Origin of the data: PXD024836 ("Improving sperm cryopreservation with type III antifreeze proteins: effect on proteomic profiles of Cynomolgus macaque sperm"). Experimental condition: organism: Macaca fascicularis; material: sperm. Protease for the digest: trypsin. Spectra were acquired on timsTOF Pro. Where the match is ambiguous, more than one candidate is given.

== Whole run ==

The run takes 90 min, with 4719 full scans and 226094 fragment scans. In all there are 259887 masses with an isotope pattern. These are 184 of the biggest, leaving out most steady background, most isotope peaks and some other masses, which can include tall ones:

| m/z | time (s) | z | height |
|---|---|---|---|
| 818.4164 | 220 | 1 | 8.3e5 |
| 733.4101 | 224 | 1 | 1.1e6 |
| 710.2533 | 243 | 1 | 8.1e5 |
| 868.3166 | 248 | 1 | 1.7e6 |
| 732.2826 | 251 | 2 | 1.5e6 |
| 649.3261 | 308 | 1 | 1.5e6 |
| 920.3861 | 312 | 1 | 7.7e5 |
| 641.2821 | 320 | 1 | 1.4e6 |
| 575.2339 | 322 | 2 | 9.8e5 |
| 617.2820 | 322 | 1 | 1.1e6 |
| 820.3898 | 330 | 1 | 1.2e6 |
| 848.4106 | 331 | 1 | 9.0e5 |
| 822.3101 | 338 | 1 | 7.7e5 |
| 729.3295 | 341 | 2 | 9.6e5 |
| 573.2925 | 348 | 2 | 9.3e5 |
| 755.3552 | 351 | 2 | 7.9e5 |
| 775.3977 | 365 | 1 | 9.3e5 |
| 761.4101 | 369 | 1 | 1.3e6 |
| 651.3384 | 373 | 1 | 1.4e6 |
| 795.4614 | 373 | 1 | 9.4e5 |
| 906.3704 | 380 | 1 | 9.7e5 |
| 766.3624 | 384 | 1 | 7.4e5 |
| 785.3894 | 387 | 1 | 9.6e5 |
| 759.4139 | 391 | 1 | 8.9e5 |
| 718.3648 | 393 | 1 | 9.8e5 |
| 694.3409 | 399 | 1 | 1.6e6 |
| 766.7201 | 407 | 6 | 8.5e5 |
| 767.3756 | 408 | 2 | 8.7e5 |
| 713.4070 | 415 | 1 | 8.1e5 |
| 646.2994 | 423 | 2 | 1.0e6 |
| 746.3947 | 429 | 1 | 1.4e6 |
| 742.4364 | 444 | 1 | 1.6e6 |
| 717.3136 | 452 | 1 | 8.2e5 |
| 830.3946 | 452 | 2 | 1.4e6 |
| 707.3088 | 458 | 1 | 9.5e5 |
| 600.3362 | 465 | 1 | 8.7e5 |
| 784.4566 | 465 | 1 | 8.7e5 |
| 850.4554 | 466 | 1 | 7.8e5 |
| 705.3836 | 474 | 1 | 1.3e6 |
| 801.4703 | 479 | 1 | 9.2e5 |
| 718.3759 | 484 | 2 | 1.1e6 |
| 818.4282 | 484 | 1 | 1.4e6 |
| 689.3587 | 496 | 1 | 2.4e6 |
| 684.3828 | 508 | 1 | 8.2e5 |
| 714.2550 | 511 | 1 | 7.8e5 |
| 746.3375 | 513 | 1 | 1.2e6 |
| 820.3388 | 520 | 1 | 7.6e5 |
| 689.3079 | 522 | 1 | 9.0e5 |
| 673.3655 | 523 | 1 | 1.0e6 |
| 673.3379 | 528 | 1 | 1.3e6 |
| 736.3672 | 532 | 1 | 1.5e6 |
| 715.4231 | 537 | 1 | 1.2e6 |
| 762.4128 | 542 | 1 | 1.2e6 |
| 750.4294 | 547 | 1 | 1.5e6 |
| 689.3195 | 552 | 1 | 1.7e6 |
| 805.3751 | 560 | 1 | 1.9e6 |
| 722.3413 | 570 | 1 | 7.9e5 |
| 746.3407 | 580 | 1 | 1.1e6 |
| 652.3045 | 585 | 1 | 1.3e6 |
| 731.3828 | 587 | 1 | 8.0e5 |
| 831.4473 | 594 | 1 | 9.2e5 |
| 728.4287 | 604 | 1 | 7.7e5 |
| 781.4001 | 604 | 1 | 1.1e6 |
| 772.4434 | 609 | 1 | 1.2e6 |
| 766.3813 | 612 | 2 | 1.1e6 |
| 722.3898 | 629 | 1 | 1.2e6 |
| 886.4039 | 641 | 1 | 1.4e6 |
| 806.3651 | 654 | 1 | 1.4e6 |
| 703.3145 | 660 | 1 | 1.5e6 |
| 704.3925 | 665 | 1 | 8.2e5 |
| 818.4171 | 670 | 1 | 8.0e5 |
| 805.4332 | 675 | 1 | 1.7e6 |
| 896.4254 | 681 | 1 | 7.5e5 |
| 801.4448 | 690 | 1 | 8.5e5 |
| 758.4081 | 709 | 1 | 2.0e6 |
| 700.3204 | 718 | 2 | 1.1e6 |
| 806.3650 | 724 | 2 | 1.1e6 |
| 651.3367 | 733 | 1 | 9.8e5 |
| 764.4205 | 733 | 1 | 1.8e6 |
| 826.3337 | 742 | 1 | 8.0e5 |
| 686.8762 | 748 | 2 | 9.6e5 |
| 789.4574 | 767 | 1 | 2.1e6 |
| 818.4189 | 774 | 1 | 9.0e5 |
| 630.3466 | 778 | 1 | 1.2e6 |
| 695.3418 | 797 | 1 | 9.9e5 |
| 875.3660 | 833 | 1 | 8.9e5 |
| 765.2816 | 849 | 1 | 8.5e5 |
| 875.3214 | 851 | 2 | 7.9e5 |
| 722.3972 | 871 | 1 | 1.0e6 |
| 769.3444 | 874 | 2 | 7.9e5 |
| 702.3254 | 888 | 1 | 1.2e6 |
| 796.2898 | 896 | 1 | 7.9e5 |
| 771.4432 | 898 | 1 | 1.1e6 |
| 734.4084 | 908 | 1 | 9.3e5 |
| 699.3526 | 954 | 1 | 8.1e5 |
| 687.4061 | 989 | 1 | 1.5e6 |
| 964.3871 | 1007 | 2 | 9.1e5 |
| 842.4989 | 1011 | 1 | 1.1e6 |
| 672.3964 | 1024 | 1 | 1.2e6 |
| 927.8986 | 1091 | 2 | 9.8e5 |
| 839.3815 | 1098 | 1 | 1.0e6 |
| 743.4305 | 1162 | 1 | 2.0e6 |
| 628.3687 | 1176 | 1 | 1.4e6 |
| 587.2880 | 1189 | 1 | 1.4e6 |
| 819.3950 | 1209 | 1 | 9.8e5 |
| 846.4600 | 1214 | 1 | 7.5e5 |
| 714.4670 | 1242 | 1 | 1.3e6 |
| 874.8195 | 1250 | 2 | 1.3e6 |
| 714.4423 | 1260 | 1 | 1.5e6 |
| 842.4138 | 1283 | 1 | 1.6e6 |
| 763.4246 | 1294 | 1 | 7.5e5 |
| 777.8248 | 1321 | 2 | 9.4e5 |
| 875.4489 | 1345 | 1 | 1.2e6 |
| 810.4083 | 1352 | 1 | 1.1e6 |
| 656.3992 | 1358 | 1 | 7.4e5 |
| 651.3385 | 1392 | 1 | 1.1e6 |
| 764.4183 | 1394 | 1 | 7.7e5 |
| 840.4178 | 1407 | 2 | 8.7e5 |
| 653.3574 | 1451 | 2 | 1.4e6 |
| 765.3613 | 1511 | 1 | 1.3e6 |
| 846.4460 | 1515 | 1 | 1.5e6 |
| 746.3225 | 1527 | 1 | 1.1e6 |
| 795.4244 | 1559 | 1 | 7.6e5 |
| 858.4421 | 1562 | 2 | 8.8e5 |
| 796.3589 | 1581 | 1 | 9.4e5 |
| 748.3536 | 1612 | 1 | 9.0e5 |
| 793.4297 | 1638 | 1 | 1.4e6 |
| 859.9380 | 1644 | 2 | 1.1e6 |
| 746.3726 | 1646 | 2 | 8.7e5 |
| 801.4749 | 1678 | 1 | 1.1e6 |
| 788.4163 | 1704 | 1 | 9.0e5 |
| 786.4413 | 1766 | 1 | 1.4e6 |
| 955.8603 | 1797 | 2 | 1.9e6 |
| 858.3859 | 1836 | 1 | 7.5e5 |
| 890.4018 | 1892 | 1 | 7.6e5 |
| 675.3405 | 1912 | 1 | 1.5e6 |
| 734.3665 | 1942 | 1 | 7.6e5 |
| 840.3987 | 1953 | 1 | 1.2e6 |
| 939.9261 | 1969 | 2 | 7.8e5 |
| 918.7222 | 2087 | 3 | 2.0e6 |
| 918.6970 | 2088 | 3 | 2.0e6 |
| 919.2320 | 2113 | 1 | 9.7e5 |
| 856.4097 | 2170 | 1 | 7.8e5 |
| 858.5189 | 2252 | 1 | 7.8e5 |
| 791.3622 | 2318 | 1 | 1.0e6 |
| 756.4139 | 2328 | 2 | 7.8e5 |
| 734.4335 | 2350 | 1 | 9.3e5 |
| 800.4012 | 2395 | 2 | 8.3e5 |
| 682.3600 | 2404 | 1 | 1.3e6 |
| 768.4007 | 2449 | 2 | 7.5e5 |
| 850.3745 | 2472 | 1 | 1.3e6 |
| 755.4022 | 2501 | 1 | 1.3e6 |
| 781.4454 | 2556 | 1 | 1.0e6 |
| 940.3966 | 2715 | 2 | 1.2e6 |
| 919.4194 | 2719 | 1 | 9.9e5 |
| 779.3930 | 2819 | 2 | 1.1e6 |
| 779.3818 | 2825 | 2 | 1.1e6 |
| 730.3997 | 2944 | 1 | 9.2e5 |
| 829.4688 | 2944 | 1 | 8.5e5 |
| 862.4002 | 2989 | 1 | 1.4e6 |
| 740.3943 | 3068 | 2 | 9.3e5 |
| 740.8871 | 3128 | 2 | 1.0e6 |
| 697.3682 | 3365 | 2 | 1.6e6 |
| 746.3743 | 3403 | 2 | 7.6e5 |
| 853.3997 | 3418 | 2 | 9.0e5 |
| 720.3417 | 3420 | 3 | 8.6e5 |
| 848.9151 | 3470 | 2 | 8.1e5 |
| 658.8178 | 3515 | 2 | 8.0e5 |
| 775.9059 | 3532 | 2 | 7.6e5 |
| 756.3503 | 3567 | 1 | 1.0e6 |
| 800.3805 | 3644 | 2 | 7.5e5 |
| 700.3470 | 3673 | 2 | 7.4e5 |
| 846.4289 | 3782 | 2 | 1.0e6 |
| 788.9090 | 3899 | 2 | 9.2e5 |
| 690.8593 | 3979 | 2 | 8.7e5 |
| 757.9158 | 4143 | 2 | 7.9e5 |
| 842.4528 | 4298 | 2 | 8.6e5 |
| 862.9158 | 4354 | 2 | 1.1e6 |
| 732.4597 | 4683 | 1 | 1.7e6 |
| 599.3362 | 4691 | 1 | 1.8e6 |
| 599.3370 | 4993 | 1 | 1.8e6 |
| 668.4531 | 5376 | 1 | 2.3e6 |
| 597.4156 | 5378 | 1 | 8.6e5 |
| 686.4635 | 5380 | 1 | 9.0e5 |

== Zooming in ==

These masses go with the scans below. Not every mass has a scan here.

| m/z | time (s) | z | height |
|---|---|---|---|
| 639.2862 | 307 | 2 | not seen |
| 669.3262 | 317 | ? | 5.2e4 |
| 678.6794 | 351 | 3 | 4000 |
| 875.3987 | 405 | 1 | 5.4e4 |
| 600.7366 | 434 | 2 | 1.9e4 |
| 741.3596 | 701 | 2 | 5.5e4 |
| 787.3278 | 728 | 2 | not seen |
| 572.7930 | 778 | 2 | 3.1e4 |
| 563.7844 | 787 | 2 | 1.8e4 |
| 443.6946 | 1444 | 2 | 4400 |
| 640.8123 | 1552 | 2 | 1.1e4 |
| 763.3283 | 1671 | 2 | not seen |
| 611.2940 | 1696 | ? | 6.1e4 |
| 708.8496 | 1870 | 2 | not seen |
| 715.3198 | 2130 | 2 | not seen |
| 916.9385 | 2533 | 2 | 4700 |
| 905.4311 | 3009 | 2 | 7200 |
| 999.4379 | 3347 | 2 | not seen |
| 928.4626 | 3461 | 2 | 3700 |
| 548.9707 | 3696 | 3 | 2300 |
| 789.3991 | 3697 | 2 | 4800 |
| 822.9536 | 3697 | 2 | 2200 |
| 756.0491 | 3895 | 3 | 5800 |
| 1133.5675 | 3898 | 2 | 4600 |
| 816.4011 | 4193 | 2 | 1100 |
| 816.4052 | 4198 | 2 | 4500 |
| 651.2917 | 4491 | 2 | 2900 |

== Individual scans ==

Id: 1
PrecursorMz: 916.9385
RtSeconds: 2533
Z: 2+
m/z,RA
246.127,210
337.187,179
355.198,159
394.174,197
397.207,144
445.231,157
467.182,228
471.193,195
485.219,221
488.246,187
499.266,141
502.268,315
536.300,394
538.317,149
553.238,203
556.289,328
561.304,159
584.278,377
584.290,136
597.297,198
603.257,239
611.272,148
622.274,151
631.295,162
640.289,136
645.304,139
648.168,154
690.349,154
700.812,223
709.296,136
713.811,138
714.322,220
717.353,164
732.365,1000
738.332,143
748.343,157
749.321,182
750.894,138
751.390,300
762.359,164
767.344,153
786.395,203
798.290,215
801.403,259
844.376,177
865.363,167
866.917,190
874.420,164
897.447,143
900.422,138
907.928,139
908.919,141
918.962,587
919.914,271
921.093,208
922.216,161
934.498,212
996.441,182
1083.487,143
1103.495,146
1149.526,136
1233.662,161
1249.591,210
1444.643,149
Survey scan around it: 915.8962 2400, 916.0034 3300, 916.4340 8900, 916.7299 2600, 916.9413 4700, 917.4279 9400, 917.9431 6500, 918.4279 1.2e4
Identified fragments: {"y4+": 536.300, "b5+": 584.278, "y6+": 751.390, "b12-NH3++": 714.322, "y10+": 1249.591, "b4+": 471.193, "b12+": 1444.643, "precursor-H2O++": 907.928, "b12-H2O++": 713.811, "b11-H2O++": 640.289}
Call: TMTHIYTFSNTFIEK [90%]

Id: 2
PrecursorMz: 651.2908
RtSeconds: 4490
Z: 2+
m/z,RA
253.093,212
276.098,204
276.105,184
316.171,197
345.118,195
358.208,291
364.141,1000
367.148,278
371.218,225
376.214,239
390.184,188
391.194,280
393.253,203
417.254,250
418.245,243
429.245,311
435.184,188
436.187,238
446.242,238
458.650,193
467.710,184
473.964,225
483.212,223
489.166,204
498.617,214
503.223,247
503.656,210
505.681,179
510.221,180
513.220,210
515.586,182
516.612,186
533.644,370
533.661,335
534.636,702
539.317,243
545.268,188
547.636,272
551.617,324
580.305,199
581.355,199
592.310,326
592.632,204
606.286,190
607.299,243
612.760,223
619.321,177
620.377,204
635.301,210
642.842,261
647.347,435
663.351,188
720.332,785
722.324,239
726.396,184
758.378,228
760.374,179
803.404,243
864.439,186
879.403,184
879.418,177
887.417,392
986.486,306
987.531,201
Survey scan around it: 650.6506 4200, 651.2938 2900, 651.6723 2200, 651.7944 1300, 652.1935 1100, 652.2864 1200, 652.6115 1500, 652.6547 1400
Identified fragments: {"y6+": 720.332, "y2+": 276.098, "y3-H2O+": 345.118, "b4+": 435.184}
Call: YEAAFPFLSPC(cam) [60%]

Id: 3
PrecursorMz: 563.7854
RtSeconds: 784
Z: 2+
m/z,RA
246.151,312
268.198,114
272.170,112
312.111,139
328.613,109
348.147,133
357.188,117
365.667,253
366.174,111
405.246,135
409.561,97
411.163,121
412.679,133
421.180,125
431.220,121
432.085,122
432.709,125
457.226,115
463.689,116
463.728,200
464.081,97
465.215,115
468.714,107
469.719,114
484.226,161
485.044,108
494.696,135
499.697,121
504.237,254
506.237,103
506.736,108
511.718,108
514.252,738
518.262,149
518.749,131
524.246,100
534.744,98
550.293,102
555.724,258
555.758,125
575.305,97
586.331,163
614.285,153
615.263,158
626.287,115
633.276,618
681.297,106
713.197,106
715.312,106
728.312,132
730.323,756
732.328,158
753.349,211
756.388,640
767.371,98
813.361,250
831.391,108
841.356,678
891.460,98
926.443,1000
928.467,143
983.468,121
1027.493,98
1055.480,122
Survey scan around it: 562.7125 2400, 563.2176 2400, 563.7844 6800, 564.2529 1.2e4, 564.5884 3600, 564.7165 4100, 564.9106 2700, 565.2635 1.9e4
Identified fragments: {"y8+": 926.443, "y6+": 730.323, "y9++": 514.252, "y5+": 633.276, "y2+": 246.151, "y4+": 504.237, "y6++": 365.667, "y7+": 813.361, "y8++": 463.728, "y5-H2O+": 615.263, "y3-H2O+": 357.188, "y9+": 1027.493}
Call: VTLT(-h2o)PEEEAR [90%]

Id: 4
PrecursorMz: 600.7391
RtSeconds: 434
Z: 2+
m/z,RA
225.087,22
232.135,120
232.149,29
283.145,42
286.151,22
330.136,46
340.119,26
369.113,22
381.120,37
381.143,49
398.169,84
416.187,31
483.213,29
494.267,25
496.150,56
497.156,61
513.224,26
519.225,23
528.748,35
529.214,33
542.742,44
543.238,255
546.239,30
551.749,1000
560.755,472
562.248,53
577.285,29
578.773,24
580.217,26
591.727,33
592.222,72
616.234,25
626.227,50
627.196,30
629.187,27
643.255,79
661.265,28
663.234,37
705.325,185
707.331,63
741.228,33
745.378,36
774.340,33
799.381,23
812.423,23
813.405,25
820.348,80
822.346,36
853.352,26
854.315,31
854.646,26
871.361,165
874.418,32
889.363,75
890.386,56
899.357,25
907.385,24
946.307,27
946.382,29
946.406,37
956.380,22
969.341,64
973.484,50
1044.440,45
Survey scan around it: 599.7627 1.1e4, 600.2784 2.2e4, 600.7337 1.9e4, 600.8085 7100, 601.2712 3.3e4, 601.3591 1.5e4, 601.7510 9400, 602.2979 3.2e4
Identified fragments: {"precursor-H3PO4++": 551.749, "y6+": 705.325, "b8-H3PO4+": 871.361, "y2+": 232.135, "b4-H3PO4+": 398.169, "y7+": 820.348, "b6-H3PO4+": 643.255, "y8-H3PO4+": 889.363, "precursor-NH3++": 592.222, "b8+": 969.341, "b4+": 496.150, "y3-NH3+": 330.136, "b3-H3PO4+": 283.145, "b3+": 381.120, "y9-H3PO4+": 946.406, "b5-H3PO4+": 529.214, "precursor-H2O++": 591.727, "b6+": 741.228, "b7+": 854.315, "b5+": 627.196}
Call: RGS(ph)DMNLDGR [95%]

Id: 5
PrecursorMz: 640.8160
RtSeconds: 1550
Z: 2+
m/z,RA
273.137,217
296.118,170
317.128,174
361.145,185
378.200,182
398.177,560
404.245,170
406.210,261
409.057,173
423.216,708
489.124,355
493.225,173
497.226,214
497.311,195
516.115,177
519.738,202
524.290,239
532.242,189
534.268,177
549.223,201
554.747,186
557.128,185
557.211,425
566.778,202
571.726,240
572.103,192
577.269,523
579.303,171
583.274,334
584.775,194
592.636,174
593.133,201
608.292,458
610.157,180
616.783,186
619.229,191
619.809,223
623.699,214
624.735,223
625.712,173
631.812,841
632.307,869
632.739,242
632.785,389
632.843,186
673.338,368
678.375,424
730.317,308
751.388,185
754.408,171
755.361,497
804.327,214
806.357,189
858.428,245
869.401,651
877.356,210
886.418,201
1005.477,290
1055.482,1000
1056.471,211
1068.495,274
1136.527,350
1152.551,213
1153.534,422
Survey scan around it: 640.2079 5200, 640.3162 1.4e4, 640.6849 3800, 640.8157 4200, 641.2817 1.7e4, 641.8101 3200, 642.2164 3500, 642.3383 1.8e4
Identified fragments: {"y8+": 1055.482, "precursor-NH3++": 632.307, "precursor-H2O++": 631.812, "y3+": 423.216, "y7+": 869.401, "int. PWN": 398.177, "y6+": 755.361, "y5+": 608.292, "b5+": 673.338, "int. PWNFGQ": 730.317, "b8+": 1005.477, "b7+": 858.428, "y9+": 1152.551, "y8-NH3++": 519.738}
Call: KPWNFGQFEK [99%]

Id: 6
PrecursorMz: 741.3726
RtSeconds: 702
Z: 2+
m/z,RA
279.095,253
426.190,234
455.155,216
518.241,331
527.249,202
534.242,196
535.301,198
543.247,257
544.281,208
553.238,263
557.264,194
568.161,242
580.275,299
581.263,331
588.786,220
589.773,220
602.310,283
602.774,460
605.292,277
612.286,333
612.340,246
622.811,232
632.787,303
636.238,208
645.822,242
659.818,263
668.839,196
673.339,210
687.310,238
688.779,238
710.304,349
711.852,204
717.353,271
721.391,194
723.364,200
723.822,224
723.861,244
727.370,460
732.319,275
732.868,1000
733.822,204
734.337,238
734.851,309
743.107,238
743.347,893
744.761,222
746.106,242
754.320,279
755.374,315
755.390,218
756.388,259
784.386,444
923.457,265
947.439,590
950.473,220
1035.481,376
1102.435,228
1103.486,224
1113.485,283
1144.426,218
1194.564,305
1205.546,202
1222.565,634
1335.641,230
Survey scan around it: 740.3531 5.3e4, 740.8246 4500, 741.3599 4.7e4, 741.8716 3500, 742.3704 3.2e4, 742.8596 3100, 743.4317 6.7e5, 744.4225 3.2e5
Identified fragments: {"precursor-NH3++": 732.868, "b11+": 1222.565, "b8+": 947.439, "b11-H2O++": 602.774, "b6+": 727.370, "b7+": 784.386, "a11+": 1194.564, "y10+": 1113.485, "y11-NH3++": 605.292, "b12-NH3++": 659.818, "a7+": 756.388, "b5+": 612.340, "b12+": 1335.641, "b10-H2O+": 1103.486, "y7+": 755.390, "b11-NH3+": 1205.546, "y5+": 535.301, "y10++": 557.264}
Call: RVLNEDGYSSTIK [99%]

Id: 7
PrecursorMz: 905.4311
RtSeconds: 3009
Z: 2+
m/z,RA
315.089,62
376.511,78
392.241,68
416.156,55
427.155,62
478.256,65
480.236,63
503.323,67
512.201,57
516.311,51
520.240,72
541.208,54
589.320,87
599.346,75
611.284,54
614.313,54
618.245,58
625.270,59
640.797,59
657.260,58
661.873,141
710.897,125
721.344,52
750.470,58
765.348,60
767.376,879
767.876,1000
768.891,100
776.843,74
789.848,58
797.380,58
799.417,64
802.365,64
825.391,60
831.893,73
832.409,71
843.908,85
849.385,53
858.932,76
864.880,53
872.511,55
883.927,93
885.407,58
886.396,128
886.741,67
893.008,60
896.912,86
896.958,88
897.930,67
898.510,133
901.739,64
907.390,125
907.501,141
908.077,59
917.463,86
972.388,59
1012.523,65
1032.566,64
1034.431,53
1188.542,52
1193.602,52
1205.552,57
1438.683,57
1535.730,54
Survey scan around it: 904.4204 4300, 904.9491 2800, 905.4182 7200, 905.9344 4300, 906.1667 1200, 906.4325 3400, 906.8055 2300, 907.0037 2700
Identified fragments: {"y12++ isotope": 767.876, "y12++": 767.376, "precursor-NH3++": 896.912, "y7+": 917.463, "y13++": 831.893, "y8-H2O+": 1012.523, "y9+": 1193.602}
Call: FEPNEYIHYDLLEK [70%]

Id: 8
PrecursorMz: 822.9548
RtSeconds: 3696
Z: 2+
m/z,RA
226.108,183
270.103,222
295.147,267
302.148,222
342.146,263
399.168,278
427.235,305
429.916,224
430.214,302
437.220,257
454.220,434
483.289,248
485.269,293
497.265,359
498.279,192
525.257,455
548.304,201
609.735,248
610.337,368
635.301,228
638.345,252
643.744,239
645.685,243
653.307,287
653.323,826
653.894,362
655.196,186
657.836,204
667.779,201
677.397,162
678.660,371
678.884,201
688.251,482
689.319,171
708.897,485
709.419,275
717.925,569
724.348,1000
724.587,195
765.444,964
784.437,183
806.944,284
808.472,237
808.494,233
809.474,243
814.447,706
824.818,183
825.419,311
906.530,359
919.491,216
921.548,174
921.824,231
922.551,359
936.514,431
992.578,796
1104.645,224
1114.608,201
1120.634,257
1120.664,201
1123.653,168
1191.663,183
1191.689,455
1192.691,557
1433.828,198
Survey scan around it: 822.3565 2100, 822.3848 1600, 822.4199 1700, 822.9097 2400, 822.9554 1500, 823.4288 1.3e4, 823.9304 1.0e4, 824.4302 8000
Identified fragments: {"b8+": 724.348, "y15++": 765.444, "b7+": 653.323, "y9+": 992.578, "precursor-NH3++": 814.447, "y11+ isotope": 1192.691, "b6+": 525.257, "y11+": 1191.689, "b5+": 454.220, "b10+": 936.514, "y5+": 610.337, "a6+": 497.265, "y6+": 709.419, "y2-NH3+": 295.147, "y7+ isotope": 809.474, "y7+": 808.472, "b7-H2O+": 635.301, "b3+": 270.103, "b10-NH3+": 919.491, "y10+": 1120.664, "y8+": 921.548}
Call: DPGALAQALVVQLGHR [99%]

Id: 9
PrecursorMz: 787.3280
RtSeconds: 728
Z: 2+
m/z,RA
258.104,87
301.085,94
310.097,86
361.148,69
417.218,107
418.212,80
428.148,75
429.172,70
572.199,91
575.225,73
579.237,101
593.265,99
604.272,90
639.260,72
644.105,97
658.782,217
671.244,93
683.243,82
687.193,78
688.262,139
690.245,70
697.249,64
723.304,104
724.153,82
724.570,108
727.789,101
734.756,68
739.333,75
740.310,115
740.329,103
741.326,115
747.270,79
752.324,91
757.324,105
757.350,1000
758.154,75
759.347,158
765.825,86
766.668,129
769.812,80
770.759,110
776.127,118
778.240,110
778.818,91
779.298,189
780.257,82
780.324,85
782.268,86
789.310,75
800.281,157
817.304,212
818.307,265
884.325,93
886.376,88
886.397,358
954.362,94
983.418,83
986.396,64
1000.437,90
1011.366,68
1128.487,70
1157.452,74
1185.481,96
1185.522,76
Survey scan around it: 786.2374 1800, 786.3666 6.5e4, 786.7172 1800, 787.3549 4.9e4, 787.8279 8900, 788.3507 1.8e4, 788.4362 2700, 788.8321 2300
Identified fragments: {"y7+": 757.350, "y8+": 886.397, "y12++": 658.782, "b8+": 817.304, "b8-NH3+": 800.281, "b7+": 688.262, "y4+": 417.218, "y13++": 723.304, "y7-NH3+": 740.329, "y11++": 593.265, "b7-NH3+": 671.244, "precursor-NH3++": 778.818, "y9+": 1000.437, "b3+": 258.104, "y9-NH3+": 983.418, "y11+": 1185.522, "y7-H2O+": 739.333, "a8+": 789.310, "b11+": 1157.452, "int. GQNE": 429.172, "y10+": 1128.487, "b10-H2O+": 1011.366}
Call: AGEMGQNEPDQGGQR [99%]

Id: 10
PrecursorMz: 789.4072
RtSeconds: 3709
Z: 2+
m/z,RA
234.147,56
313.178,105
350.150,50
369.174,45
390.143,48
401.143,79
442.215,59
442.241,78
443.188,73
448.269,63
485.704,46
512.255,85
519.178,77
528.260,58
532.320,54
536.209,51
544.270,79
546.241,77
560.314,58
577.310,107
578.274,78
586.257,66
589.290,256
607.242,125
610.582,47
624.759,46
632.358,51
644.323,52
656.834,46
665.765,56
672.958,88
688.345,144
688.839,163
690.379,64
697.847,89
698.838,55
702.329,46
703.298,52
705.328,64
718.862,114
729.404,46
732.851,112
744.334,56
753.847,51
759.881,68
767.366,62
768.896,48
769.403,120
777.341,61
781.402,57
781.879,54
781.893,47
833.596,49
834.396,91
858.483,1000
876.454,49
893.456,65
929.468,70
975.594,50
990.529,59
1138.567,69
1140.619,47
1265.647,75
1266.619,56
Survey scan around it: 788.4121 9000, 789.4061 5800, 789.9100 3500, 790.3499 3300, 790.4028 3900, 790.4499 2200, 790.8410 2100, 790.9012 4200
Identified fragments: {"y8+": 858.483, "b5+": 589.290, "y12-NH3++": 688.839, "y12-H2O++": 688.345, "y5+": 577.310, "b3+": 313.178, "y11+": 1265.647, "y4+": 448.269, "y2+": 234.147, "b6-NH3+": 703.298, "int. QEFM": 536.209, "b6-H2O+": 702.329}
Call: AIQEFMPALETLSK [90%]

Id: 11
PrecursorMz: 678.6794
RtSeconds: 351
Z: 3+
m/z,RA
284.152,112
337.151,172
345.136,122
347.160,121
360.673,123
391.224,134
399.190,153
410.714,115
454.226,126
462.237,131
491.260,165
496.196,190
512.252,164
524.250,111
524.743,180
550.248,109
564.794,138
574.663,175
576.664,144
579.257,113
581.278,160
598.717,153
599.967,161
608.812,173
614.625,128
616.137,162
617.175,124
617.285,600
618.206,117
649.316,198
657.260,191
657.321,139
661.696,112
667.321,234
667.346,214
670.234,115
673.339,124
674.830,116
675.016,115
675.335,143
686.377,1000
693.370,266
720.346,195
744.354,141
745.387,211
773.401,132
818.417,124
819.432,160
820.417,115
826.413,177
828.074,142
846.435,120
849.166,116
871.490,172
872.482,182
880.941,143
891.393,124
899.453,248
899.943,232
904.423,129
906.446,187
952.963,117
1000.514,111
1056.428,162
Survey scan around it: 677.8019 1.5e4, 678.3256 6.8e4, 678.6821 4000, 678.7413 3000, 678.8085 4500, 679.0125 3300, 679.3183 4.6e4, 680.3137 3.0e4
Identified fragments: {"y6+": 686.377, "y13++": 693.370, "y16++": 899.453, "b5+": 649.316, "b6+": 720.346, "b8+": 906.446, "y8+": 871.490, "b4+": 512.252, "y16+++": 599.967, "b7+": 819.432, "b12++ isotope": 675.335, "y10++": 564.794, "b6++": 360.673, "int. SQE": 345.136, "b12++": 674.830, "y9+": 1000.514}
Call: HVFQHAVSQEGKPVTNQK [80%]

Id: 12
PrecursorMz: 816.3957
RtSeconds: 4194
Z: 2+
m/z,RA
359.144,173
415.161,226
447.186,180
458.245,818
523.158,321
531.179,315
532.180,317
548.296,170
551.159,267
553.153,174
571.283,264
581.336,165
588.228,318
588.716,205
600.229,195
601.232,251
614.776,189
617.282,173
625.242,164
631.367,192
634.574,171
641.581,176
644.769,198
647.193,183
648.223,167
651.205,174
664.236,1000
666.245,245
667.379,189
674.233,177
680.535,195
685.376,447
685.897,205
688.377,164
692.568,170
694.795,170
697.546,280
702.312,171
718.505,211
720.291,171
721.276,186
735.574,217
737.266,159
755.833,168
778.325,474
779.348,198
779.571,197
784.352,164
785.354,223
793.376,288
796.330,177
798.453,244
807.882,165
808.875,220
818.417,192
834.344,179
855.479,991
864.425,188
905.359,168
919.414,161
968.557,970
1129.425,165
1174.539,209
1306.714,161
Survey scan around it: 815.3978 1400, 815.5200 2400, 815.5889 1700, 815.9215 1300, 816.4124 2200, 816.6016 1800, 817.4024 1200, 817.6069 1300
Identified fragments: {"b5+": 664.236, "y7+": 855.479, "y8+": 968.557, "y3+": 458.245, "y5+": 685.376, "a4+": 523.158, "b4+": 551.159, "y6+": 798.453, "b10+": 1174.539, "b7+": 834.344, "precursor-NH3++": 807.882, "y11-H2O+": 1306.714}
Call: C(cam)M(ox)ENILGLNLPWR [99%]

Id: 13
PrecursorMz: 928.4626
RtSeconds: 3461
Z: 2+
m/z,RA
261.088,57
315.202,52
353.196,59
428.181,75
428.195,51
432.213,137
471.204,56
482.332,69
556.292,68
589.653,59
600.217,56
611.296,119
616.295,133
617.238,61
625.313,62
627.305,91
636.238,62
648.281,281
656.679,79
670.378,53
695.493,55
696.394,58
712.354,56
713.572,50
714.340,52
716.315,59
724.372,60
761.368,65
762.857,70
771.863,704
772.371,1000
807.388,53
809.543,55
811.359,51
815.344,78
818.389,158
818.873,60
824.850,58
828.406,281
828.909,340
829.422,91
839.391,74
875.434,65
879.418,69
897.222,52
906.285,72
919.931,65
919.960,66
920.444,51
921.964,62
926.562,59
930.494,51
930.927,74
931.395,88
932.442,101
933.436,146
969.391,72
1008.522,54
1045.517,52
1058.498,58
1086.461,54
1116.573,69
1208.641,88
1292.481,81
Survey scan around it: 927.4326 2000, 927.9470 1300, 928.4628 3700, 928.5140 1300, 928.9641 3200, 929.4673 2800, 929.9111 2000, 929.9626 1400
Identified fragments: {"y14++ isotope": 772.371, "y14++": 771.863, "y15++ isotope": 828.909, "y15++": 828.406, "y5+": 648.281, "y7+": 818.389, "y3+": 432.213, "y11++": 616.295, "int. PVDDAI": 611.296, "y8+": 932.442, "b12+": 1208.641, "y14-H2O++": 762.857, "y10+": 1116.573, "precursor-NH3++": 919.960, "y6+": 761.368, "y13-H2O++": 714.340, "y9+": 1045.517}
Call: SLLPVDDAINGLSEEQR [99%]

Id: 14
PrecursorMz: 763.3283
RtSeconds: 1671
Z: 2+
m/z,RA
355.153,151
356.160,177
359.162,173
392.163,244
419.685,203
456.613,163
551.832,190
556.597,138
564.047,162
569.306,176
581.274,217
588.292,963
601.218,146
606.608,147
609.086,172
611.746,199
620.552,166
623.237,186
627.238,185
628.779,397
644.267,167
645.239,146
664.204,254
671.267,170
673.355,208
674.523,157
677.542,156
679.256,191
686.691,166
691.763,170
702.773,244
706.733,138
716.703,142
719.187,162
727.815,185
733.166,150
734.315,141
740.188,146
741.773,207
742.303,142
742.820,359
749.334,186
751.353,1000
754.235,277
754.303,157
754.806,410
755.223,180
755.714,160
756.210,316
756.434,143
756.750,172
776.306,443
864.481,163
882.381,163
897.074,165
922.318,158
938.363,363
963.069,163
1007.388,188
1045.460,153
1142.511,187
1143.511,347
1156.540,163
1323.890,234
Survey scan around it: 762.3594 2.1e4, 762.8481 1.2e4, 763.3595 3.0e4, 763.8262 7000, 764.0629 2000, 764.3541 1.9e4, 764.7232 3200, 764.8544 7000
Identified fragments: {"y6+": 751.353, "y5+": 588.292, "precursor-NH3++": 754.806, "y10++": 628.779, "b8+": 938.363, "int. PYM": 392.163, "y9+": 1142.511, "b6-NH3+": 627.238, "b6+": 644.267, "y7+": 882.381, "y8+": 1045.460}
Call: PGDNPYMYPEQSK [99%]

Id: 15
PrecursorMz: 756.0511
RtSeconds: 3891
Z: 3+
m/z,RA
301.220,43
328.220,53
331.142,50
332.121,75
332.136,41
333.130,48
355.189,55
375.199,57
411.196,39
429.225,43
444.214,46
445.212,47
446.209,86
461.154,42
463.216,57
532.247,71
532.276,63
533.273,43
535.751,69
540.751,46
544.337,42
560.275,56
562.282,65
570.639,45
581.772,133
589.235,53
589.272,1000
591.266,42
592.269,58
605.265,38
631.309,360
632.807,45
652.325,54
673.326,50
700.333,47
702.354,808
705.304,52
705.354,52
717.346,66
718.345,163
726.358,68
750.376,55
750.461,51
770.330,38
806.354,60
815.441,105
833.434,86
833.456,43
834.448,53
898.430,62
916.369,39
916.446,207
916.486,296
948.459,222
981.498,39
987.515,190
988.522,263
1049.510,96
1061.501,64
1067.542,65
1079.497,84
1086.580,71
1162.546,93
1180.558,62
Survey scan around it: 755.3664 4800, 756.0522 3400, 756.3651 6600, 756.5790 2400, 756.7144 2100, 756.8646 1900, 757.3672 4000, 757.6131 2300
Identified fragments: {"y5+": 589.272, "y6+": 702.354, "b7+": 631.309, "y8+": 916.486, "b10+": 916.446, "y9+": 987.515, "b8+": 718.345, "y7+": 815.441, "b12-H2O+": 1162.546, "b11+": 1079.497, "y10+": 1086.580, "y4+": 532.247, "int. PTYTV": 562.282, "b11-H2O+": 1061.501, "b10-H2O+": 898.430, "b12+": 1180.558, "b4+": 375.199, "int. PTYT": 463.216, "b6+": 560.275, "precursor-NH3+++": 750.376, "y3-NH3+": 355.189, "int. TIL": 328.220, "int. LGC(cam)": 331.142, "b8-H2O+": 700.333}
Call: VGFAGQASPTYTVATILGC(cam)QPK [99%]

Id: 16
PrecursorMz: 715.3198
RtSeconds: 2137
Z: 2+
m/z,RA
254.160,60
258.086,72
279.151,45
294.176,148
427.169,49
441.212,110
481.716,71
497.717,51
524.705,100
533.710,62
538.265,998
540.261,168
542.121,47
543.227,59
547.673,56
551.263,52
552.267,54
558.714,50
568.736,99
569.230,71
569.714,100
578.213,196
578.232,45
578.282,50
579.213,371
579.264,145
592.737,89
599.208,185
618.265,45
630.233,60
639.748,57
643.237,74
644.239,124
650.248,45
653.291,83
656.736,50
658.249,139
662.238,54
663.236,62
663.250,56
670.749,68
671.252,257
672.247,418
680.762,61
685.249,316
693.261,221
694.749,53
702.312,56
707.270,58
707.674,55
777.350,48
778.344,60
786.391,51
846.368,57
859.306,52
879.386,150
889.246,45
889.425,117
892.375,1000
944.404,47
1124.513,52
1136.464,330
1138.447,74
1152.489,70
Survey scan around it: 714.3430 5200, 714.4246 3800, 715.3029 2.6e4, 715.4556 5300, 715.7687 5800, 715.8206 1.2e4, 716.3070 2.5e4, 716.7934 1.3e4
Identified fragments: {"b8+": 892.375, "y4+": 538.265, "y9+": 1136.464, "int. PC(cam)PED": 599.208, "y7+": 879.386, "b3+": 294.176, "y3+": 441.212, "y9++": 568.736, "y5+": 653.291, "b10+": 1152.489, "b5+": 551.263, "b7+": 777.350, "y10++": 618.265}
Call: PPVPC(cam)PEDPYMK [99%]

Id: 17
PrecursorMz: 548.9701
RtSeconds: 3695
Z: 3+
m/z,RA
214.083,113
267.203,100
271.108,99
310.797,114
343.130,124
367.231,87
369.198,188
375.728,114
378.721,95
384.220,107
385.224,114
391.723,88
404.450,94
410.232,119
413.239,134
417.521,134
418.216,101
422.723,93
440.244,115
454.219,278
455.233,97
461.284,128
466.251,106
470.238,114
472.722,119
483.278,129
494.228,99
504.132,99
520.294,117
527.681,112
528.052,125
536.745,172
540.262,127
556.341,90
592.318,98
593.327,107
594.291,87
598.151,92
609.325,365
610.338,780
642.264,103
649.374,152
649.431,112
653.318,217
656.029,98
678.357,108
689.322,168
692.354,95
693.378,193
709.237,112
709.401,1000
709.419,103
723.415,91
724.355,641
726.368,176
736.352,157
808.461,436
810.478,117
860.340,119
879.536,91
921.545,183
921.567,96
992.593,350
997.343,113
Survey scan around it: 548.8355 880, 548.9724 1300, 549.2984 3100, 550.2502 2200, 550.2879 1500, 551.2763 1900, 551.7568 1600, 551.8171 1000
The same neutral mass as scan 8, at another charge and at about the same time. Shared peaks include that scan's b5+, b7+, b8+, y5+, y6+, y7+, y8+ and y9+.
Identified fragments: {"y5+": 610.338, "b8+": 724.355, "y7+": 808.461, "y9+": 992.593, "b5+": 454.219, "b7+": 653.318, "y3+": 369.198, "y8++": 461.284, "int. ALAQ": 384.220, "y6+": 709.419, "y8+": 921.567}
Call: DPGALAQALVVQLGHR [90%]

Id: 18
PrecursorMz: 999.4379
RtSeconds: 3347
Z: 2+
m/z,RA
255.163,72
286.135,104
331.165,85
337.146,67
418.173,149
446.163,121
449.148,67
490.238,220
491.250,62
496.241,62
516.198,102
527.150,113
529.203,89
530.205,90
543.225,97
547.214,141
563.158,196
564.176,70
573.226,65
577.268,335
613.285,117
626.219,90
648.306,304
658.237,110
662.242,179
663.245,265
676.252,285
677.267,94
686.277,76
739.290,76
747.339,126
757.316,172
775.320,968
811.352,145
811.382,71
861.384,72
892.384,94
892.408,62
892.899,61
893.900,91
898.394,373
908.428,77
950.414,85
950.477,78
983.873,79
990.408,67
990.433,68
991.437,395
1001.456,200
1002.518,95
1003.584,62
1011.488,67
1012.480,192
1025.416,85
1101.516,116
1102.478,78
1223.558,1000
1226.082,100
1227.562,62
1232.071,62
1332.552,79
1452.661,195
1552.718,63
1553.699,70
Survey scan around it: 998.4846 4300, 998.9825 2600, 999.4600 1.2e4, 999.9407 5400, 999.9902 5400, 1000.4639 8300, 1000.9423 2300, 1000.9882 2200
Identified fragments: {"y10+": 1223.558, "b7+": 775.320, "y7+": 898.394, "y4+": 577.268, "y5+": 648.306, "y3+": 490.238, "b6+": 662.242, "b7-H2O+": 757.316, "a4+": 418.173, "b5+": 547.214, "b4+": 446.163, "b3+": 286.135, "b5-H2O+": 529.203, "b12-H2O+": 1332.552, "y6+": 811.382, "precursor-H2O++": 990.433, "y8+": 1011.488, "y13+": 1552.718, "y15++": 892.408}
Call: VDAC(cam)TDLPDISYASWER [99%]

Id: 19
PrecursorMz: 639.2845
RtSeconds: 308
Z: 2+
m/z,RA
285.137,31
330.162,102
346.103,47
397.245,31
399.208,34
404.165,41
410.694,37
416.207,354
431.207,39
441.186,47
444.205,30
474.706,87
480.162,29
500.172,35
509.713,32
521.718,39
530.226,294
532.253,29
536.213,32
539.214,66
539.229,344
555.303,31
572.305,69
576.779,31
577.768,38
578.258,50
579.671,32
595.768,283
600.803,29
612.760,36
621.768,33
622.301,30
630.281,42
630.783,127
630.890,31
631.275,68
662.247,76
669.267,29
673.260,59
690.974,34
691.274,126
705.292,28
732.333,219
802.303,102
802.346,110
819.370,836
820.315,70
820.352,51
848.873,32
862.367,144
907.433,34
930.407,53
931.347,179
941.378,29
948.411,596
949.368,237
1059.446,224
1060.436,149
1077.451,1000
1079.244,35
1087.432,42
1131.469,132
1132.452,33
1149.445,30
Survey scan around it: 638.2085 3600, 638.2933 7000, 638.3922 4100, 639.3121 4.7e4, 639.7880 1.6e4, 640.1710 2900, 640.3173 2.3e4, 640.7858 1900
Identified fragments: {"y9+": 1077.451, "y7+": 819.370, "y8+": 948.411, "y4+": 416.207, "y9++": 539.229, "y9-H2O++": 530.226, "y10++": 595.768, "y9-H2O+": 1059.446, "y6+": 732.333, "y9-NH3+": 1060.436, "b7+": 862.367, "b10+": 1131.469, "precursor-NH3++": 630.783, "y7-NH3+": 802.346, "b3+": 330.162, "y8++": 474.706, "y5+": 572.305, "y8-H2O+": 930.407, "b4-H2O+": 441.186, "precursor-H2O++": 630.281, "int. SC(cam)R": 404.165}
Call: SIEESC(cam)RPGDK [99%]

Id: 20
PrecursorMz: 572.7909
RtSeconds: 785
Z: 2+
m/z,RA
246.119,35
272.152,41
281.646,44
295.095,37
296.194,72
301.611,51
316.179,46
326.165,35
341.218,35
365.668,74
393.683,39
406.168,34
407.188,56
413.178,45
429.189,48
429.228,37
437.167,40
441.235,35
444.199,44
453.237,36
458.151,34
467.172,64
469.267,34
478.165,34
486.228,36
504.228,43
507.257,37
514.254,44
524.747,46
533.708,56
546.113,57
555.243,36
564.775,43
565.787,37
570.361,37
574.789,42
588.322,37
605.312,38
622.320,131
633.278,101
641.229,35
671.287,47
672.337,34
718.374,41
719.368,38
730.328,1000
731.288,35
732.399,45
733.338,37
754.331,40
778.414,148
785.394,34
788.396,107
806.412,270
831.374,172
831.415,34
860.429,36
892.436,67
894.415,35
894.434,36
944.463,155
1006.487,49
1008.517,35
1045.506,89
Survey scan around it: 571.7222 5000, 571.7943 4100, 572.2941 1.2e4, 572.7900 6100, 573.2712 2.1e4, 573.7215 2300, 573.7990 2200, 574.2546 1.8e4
Relative to scan 3, the neutral mass is about 18.01 Da heavier. Recurring here: scan 3's y5+, y6+ and y6++. Shifted by that mass: that scan's y7+ to 831.374, y8+ to 944.463, y9+ to 1045.506.
Identified fragments: {"y6+": 730.328, "y7+": 831.374, "y8+": 944.463, "y5+": 633.278, "y9+": 1045.506, "y6++": 365.668, "b3-H2O+": 296.194, "y7-H2O++": 407.188, "y9-H2O++": 514.254, "y4-H2O+": 486.228}
Call: VTLTPEEEAR [99%]

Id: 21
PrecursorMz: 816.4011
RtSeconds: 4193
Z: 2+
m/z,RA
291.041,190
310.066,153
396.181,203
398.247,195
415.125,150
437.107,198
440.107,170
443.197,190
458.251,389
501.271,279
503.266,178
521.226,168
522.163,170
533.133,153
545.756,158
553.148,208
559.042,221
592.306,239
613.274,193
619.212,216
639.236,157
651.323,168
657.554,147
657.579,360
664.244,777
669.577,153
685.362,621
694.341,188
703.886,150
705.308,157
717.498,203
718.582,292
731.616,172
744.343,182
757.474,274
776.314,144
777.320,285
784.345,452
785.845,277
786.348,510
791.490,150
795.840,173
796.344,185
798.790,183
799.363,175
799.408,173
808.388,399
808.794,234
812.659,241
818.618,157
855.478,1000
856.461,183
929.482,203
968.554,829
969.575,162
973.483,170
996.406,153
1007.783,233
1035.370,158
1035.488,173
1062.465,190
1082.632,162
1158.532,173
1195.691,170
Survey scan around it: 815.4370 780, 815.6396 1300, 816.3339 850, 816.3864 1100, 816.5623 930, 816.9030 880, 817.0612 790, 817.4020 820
Identified fragments: {"y7+": 855.478, "y8+": 968.554, "b5+": 664.244, "y3+": 458.251, "b6+": 777.320, "y10+": 1195.691}
Call: C(cam)M(ox)ENILGLNLPWR [35%]

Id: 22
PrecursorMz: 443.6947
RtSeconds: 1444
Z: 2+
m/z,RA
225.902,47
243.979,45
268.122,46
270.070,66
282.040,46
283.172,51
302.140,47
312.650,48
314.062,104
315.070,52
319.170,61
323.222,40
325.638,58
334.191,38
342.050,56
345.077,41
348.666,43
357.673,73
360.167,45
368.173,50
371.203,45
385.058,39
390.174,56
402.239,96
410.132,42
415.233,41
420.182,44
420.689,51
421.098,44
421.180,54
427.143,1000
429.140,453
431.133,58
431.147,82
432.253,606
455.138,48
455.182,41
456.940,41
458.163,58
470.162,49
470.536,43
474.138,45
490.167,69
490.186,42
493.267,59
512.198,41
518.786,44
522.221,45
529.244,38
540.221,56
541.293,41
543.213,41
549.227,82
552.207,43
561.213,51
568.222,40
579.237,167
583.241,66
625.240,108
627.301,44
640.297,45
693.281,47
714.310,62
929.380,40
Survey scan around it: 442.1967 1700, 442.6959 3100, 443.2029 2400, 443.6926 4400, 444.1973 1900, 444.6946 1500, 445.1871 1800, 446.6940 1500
Identified fragments: {"a3+": 427.143, "y4+": 432.253, "b5+": 625.240, "y3+": 319.170, "b3+": 455.138, "y3-NH3+": 302.140, "b4+": 568.222}
Call: YC(cam)MLGSR [65%]

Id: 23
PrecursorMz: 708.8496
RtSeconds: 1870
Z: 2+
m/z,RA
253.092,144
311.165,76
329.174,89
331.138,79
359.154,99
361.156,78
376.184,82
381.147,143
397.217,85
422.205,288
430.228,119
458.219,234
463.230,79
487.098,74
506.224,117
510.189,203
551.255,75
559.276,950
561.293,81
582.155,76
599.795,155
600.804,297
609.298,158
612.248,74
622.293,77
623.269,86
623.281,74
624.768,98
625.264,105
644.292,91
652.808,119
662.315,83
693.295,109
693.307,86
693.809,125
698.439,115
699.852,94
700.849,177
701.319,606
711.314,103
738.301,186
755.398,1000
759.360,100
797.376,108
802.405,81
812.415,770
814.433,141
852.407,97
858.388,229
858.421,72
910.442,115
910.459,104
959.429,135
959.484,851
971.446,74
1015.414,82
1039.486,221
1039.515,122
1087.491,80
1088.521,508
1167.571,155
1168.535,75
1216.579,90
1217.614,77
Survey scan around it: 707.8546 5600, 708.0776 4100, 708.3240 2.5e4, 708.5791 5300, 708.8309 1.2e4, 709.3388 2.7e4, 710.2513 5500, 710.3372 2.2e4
Identified fragments: {"y7+": 755.398, "y5+": 559.276, "y9+": 959.484, "y8+": 812.415, "y10+": 1088.521, "b4+": 458.219, "y11-H2O++": 599.795, "b7+": 759.360, "int. TQE": 359.154, "precursor-H2O++": 699.852, "b6-H2O+": 644.292, "y11+": 1216.579, "b3+": 329.174, "b3-H2O+": 311.165, "b8+": 858.421}
Call: VTQEFGPVPDTAR [99%]

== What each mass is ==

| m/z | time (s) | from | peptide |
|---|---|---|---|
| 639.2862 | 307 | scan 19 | SIEESC(cam)RPGDK |
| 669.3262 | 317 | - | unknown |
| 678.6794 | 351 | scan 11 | HVFQHAVSQEGKPVTNQK (uncertain) |
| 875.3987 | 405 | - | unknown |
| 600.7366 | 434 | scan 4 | RGS(ph)DMNLDGR |
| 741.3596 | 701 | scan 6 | RVLNEDGYSSTIK |
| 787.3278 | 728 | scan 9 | AGEMGQNEPDQGGQR |
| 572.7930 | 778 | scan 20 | VTLTPEEEAR |
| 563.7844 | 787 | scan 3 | VTLT(-h2o)PEEEAR |
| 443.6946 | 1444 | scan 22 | YC(cam)MLGSR (uncertain) |
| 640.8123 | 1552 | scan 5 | KPWNFGQFEK |
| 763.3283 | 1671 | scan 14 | PGDNPYMYPEQSK |
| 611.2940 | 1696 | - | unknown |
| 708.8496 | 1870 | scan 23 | VTQEFGPVPDTAR |
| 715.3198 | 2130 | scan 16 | PPVPC(cam)PEDPYMK |
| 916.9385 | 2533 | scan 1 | TMTHIYTFSNTFIEK |
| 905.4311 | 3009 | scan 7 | FEPNEYIHYDLLEK (uncertain) |
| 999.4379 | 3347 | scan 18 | VDAC(cam)TDLPDISYASWER |
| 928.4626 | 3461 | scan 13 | SLLPVDDAINGLSEEQR |
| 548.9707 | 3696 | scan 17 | DPGALAQALVVQLGHR |
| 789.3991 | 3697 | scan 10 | AIQEFMPALETLSK |
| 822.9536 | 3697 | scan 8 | DPGALAQALVVQLGHR |
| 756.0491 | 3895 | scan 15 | VGFAGQASPTYTVATILGC(cam)QPK |
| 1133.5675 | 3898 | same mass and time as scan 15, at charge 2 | VGFAGQASPTYTVATILGC(cam)QPK |
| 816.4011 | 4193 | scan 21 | C(cam)M(ox)ENILGLNLPWR (only a guess) |
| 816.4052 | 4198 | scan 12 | C(cam)M(ox)ENILGLNLPWR |
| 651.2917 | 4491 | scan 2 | YEAAFPFLSPC(cam) (uncertain) |